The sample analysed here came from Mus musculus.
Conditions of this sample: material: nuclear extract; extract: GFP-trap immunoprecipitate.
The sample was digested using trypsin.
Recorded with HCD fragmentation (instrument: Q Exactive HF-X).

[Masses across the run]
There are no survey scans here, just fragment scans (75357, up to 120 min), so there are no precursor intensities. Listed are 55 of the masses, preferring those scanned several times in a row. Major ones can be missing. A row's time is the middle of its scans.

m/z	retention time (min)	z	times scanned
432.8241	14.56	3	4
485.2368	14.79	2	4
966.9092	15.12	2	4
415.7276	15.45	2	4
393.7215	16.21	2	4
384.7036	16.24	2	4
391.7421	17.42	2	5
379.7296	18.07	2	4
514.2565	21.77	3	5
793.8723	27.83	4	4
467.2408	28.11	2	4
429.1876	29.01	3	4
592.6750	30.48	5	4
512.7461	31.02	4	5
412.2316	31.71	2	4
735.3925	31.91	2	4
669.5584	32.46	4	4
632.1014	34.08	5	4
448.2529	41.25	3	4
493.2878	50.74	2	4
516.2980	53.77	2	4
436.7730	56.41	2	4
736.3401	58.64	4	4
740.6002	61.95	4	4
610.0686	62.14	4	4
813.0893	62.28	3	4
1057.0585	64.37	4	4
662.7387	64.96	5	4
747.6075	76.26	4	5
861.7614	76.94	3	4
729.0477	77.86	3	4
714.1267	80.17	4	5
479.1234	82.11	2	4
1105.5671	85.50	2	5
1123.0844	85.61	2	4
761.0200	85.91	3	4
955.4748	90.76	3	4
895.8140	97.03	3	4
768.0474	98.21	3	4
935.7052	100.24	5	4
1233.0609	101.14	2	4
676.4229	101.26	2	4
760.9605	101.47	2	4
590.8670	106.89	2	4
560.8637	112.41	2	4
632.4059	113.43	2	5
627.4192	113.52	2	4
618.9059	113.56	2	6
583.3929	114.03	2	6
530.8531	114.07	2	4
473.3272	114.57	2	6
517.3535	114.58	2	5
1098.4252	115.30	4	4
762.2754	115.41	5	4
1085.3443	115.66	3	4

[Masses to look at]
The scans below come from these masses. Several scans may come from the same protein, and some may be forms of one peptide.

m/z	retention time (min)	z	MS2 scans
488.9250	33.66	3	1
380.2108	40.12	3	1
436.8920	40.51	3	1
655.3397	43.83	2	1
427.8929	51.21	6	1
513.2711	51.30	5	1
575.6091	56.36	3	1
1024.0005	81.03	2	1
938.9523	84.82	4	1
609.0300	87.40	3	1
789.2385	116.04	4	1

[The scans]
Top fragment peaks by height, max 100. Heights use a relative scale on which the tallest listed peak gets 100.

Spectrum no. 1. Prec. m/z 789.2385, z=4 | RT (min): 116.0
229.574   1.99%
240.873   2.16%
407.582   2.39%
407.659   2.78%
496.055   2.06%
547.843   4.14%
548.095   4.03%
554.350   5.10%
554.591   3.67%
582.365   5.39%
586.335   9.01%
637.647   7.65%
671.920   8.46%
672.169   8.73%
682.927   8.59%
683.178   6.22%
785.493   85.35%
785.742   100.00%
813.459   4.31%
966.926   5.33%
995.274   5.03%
Labelled peaks: none
Best hit: no confident match

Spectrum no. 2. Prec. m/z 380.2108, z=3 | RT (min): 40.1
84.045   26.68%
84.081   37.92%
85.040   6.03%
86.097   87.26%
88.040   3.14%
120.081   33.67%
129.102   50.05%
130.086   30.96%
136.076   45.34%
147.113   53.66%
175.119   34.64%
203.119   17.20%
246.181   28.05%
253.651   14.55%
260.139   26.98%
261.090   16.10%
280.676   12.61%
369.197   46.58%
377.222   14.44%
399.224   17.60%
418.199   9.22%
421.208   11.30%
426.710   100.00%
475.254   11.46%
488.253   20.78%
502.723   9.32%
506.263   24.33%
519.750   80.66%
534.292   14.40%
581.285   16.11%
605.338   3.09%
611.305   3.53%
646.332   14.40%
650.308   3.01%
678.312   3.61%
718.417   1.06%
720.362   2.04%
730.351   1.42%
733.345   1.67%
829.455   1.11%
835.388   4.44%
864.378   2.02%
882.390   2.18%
Labelled peaks: y1 at 147.113, y2 at 246.181, y3 at 377.222, y4 at 506.263, y5 at 605.338, y6 at 718.417, b3 at 421.208, b4 at 534.292, y1-H2O at 129.102, y1-NH3 at 130.086, y4-H2O at 488.253, y7-H2O at 829.455, Imm-E-H2O at 84.045, Imm-K-NH3 at 84.081, Imm-L/I at 86.097, Imm-Y at 136.076
Best hit: YKELVEMVK (firm)

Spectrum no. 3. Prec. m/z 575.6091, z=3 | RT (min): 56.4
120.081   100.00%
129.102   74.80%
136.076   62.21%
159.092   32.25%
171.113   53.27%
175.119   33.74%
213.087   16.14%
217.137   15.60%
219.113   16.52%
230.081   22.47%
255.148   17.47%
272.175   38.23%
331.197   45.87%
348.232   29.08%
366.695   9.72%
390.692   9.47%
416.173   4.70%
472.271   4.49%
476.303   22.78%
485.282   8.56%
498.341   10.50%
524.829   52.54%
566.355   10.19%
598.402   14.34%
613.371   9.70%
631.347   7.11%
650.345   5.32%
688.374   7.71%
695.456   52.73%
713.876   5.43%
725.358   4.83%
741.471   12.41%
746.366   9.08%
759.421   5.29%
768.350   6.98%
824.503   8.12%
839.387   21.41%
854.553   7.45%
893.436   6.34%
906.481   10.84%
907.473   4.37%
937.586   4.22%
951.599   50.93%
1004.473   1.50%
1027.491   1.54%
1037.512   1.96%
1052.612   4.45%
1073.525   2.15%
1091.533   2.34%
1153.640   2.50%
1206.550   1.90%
Labelled peaks: y3 at 331.197, y6 at 631.347, y7 at 746.366, y8 at 893.436, y10 at 1091.533, b2 at 219.113, y1-H2O at 129.102, y10-H2O at 1073.525, Imm-F at 120.081
Best hit: AFNSVDPTFDNSVPSK (good)

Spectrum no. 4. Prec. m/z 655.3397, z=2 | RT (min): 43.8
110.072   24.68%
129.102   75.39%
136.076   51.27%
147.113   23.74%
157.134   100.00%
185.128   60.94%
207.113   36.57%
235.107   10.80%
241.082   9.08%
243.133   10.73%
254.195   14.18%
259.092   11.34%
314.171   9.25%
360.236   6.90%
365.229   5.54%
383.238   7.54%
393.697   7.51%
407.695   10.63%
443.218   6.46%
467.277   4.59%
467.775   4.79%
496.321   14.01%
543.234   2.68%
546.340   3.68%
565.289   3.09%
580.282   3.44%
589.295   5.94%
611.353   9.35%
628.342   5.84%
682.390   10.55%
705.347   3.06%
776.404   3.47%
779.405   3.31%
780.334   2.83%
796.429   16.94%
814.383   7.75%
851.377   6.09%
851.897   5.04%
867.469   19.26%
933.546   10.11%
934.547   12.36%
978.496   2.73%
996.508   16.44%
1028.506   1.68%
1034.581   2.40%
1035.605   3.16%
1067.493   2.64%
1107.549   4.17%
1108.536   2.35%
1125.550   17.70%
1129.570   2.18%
Labelled peaks: y7 at 867.469, y8 at 996.508, y9 at 1125.550, b2 at 185.128, b3 at 314.171, b4 at 443.218, y8-H2O at 978.496, y9-H2O at 1107.549, y9-NH3 at 1108.536, a2 at 157.134, int(EE-H2O) at 241.082, int(LE) at 243.133, int(EE) at 259.092, Imm-Y at 136.076
Best hit: ALEEKYGEKSR (good)

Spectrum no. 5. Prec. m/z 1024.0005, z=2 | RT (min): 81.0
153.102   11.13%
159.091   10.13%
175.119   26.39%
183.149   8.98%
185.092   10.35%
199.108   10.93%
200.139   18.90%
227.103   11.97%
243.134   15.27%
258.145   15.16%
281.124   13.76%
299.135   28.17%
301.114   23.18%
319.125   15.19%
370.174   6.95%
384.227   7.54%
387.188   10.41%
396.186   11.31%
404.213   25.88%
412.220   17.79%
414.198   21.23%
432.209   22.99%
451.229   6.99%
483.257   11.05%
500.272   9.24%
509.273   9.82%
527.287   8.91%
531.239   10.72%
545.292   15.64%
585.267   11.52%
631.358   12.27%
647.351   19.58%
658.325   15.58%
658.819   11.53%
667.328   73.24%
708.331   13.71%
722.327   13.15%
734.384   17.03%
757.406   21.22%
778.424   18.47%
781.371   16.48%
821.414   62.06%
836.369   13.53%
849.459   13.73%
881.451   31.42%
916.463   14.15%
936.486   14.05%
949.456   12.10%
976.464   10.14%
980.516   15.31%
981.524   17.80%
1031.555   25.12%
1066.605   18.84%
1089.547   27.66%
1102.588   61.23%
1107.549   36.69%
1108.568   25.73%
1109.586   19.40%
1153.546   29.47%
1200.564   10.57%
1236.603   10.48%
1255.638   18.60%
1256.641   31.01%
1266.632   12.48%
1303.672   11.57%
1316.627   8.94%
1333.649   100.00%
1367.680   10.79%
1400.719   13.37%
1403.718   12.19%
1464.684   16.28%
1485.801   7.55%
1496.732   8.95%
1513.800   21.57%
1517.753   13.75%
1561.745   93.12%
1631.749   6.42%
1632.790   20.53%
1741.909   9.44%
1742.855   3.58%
Labelled peaks: y1 at 175.119, y3 at 451.229, y5 at 647.351, y6 at 734.384, y7 at 881.451, y8 at 980.516, y9 at 1108.568, y10 at 1255.638, b5 at 531.239, y14-NH3 at 1742.855, y8 iso1 at 981.524
Best hit: SEAKDNFFQVFSPVFER (good)
Probably co-isolated: SSSGLLEWDSKSDALETLGFLNHYQM[Oxidation]K (3+, m/z 1024.83): b4 at 319.125, b5 at 432.209, b6 at 545.292, y4 at 585.267, y5 at 722.327, y6 at 836.369, y7 at 949.456, y9 at 1153.546, y10 at 1266.632, y11 at 1367.680

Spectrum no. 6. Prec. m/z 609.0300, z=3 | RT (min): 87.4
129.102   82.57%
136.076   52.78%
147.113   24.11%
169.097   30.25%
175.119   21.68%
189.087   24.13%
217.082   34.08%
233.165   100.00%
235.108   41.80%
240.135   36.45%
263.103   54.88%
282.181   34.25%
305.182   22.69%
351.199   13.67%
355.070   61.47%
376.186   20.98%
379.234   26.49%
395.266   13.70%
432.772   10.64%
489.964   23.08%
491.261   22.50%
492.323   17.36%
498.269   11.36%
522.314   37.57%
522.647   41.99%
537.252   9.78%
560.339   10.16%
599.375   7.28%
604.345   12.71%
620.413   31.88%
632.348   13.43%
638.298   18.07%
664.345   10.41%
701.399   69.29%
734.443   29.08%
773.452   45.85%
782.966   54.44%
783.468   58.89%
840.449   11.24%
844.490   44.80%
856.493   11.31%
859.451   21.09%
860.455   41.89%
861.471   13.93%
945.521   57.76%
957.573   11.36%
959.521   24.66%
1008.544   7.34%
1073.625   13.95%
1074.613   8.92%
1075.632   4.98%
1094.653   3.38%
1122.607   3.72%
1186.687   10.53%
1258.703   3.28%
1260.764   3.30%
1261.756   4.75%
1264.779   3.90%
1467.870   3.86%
Labelled peaks: y1 at 147.113, y3 at 305.182, y4 at 491.261, y5 at 604.345, y6 at 701.399, y6^2 at 351.199, y8 at 945.521, y9 at 1073.625, y10 at 1186.687, y13 at 1467.870, y13^2 at 734.443, y13^3 at 489.964, y14^2 at 782.966, y14^3 at 522.314, y15^2 at 856.493, y1-H2O at 129.102, a2 at 233.165, int(PAI) at 282.181, int(PPAI) at 379.234, int(PAIL) at 395.266, int(PLWT) at 498.269, int(PPAILK) at 620.413, y14^3 iso1 at 522.647, y14^2 iso1 at 783.468
Best hit: LFPPAILKPFPLWTGK (firm)

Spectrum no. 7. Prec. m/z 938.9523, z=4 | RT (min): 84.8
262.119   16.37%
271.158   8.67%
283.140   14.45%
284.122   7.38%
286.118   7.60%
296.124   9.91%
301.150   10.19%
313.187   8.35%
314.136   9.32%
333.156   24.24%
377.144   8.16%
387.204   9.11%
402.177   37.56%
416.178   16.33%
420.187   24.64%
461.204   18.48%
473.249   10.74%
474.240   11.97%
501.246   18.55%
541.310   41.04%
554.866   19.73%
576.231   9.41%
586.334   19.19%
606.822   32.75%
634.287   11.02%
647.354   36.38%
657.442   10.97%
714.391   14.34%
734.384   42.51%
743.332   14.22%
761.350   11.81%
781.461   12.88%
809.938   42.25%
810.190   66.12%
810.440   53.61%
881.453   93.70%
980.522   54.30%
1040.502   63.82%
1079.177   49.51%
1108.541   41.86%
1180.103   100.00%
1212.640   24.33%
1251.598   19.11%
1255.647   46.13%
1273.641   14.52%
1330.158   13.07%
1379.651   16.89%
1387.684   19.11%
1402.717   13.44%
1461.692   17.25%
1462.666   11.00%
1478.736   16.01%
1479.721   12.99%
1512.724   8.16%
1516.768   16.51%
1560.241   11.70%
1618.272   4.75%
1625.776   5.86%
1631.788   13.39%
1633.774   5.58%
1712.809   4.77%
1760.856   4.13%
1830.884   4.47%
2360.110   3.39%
Relative to scan 5, this peptide measures about 1705.79 Da heavier. Shared peaks include that scan's y5, y6, y7, y8 and y10.
Labelled peaks: y5 at 647.354, y6 at 734.384, y7 at 881.453, y8 at 980.522, y10 at 1255.647, y11 at 1402.717, y12 at 1516.768, y13 at 1631.788, y15 at 1830.884, y20^2 at 1180.103, y23^2 at 1330.158, y24^2 at 1387.684, y27^2 at 1560.241, y27^3 at 1040.502, b3 at 333.156, b4 at 420.187, b6 at 634.287, b4-H2O at 402.177, b5-H2O at 501.246, parent^3 at 1251.598, int(FN) at 262.119, int(NSV-H2O) at 283.140, int(DPT-H2O) at 296.124, int(NSV) at 301.150, int(PSK) at 313.187, int(DPT) at 314.136, int(FDN) at 377.144, int(NSVD) at 416.178, int(DPTF) at 461.204
Best hit: AFNSVDPTFDNSVPSKSEAKDNFFQVFSPVFER (good)

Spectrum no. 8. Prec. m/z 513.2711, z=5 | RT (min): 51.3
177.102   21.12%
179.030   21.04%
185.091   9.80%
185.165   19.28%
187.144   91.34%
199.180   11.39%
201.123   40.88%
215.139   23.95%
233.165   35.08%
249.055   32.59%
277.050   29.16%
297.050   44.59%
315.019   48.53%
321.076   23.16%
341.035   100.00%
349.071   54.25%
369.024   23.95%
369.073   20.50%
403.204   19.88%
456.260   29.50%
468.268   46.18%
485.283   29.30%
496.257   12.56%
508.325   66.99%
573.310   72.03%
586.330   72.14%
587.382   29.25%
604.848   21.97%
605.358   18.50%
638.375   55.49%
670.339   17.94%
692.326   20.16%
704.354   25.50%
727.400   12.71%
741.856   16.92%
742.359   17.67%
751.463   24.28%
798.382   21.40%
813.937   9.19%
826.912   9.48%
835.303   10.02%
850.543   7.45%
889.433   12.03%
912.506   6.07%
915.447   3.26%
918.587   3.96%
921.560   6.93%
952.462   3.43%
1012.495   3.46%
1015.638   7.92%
Labelled peaks: y4 at 468.268, y6 at 638.375, y7 at 751.463, y8 at 850.543, y9 at 921.560, b2 at 215.139, b6 at 670.339, a2 at 187.144
Best hit: TLDPKDWKNQDHYAVLGLGHVR (good)

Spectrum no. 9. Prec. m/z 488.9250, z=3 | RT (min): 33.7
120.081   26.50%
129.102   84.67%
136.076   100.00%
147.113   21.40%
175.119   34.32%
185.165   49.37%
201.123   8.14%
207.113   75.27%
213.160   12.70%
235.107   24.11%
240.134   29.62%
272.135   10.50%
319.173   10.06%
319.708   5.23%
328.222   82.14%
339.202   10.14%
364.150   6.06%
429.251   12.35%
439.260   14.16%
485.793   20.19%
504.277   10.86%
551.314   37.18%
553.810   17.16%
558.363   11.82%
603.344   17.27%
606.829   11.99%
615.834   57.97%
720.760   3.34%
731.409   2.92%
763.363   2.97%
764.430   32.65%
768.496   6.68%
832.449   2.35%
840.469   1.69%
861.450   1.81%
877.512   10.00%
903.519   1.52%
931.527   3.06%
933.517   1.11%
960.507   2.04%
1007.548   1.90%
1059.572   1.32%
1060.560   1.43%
Labelled peaks: y1 at 175.119, y5^2 at 328.222, y7^2 at 429.251, y8^2 at 485.793, y9^2 at 551.314, y10^2 at 615.834, b2 at 235.107, b3 at 364.150, y5-NH3^2 at 319.708, y7-NH3 at 840.469, y10-H2O^2 at 606.829, a2 at 207.113, int(LS) at 201.123, Imm-Y at 136.076
Best hit: AYEMLSDPVKRR (firm)

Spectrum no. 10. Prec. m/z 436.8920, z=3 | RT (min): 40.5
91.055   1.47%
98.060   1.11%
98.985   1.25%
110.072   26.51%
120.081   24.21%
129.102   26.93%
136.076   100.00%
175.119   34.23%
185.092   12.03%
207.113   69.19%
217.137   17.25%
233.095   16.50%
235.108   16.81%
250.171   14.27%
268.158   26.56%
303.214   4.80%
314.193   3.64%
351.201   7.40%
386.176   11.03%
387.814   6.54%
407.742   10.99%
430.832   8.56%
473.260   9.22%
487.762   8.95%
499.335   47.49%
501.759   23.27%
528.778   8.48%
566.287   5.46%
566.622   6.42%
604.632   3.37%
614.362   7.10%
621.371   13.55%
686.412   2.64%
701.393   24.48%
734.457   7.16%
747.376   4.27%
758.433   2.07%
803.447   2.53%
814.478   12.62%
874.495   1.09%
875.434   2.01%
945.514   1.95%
Compared with scan 9, the neutral mass is about 156.10 Da lighter. Recurring here: scan 9's b2 and y1. Shifted by that mass, divided by the ion's charge: scan 9's y5^2 to 250.171 (y4^2 here), y7^2 to 351.201 (y6^2 here), y8^2 to 407.742 (y7^2 here), y9^2 to 473.260 (y8^2 here).
Labelled peaks: y1 at 175.119, y2 at 303.214, y4 at 499.335, y4^2 at 250.171, y5 at 614.362, y6 at 701.393, y6^2 at 351.201, y7 at 814.478, y7^2 at 407.742, y8 at 945.514, y8^2 at 473.260, b2 at 235.108, y9-H2O^2 at 528.778, a2 at 207.113, Imm-Y at 136.076
Best hit: AYEMLSDPVKR (firm)

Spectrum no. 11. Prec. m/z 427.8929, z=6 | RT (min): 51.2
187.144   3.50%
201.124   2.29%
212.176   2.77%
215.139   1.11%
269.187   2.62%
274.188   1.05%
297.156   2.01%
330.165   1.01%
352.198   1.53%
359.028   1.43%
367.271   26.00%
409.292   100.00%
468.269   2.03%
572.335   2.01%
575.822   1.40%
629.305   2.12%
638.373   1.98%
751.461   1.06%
Same neutral mass as scan 8, at another charge and at about the same time. Recurring here: scan 8's b2, y4, y6 and y7.
Labelled peaks: y2 at 274.188, y4 at 468.269, y6 at 638.373, y7 at 751.461, b2 at 215.139, b3 at 330.165, a2 at 187.144
Best hit: TLDPKDWKNQDHYAVLGLGHVR (good)

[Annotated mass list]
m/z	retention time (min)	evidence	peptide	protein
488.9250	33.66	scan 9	AYEMLSDPVKRR	Dnajc2
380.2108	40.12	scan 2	YKELVEMVK	Dnajc2
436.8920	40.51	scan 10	AYEMLSDPVKR	Dnajc2
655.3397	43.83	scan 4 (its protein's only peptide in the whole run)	ALEEKYGEKSR	Cimip4 (rests on one peptide)
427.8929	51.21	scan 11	TLDPKDWKNQDHYAVLGLGHVR	Dnajc2
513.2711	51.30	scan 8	TLDPKDWKNQDHYAVLGLGHVR	Dnajc2
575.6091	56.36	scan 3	AFNSVDPTFDNSVPSK	Dnajc2
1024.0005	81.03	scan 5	SEAKDNFFQVFSPVFER	Dnajc2
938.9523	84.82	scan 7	AFNSVDPTFDNSVPSKSEAKDNFFQVFSPVFER	Dnajc2
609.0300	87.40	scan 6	LFPPAILKPFPLWTGK	Polr1a
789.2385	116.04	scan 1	unassigned	-

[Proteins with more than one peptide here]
- Scans 2, 3, 5, 7, 8, 9, 10 and 11: 7 peptides of DnaJ homolog subfamily C member 2 (Dnajc2, P54103). These scans cover residues 78-99, 144-188 and 596-604 of its 621 residues.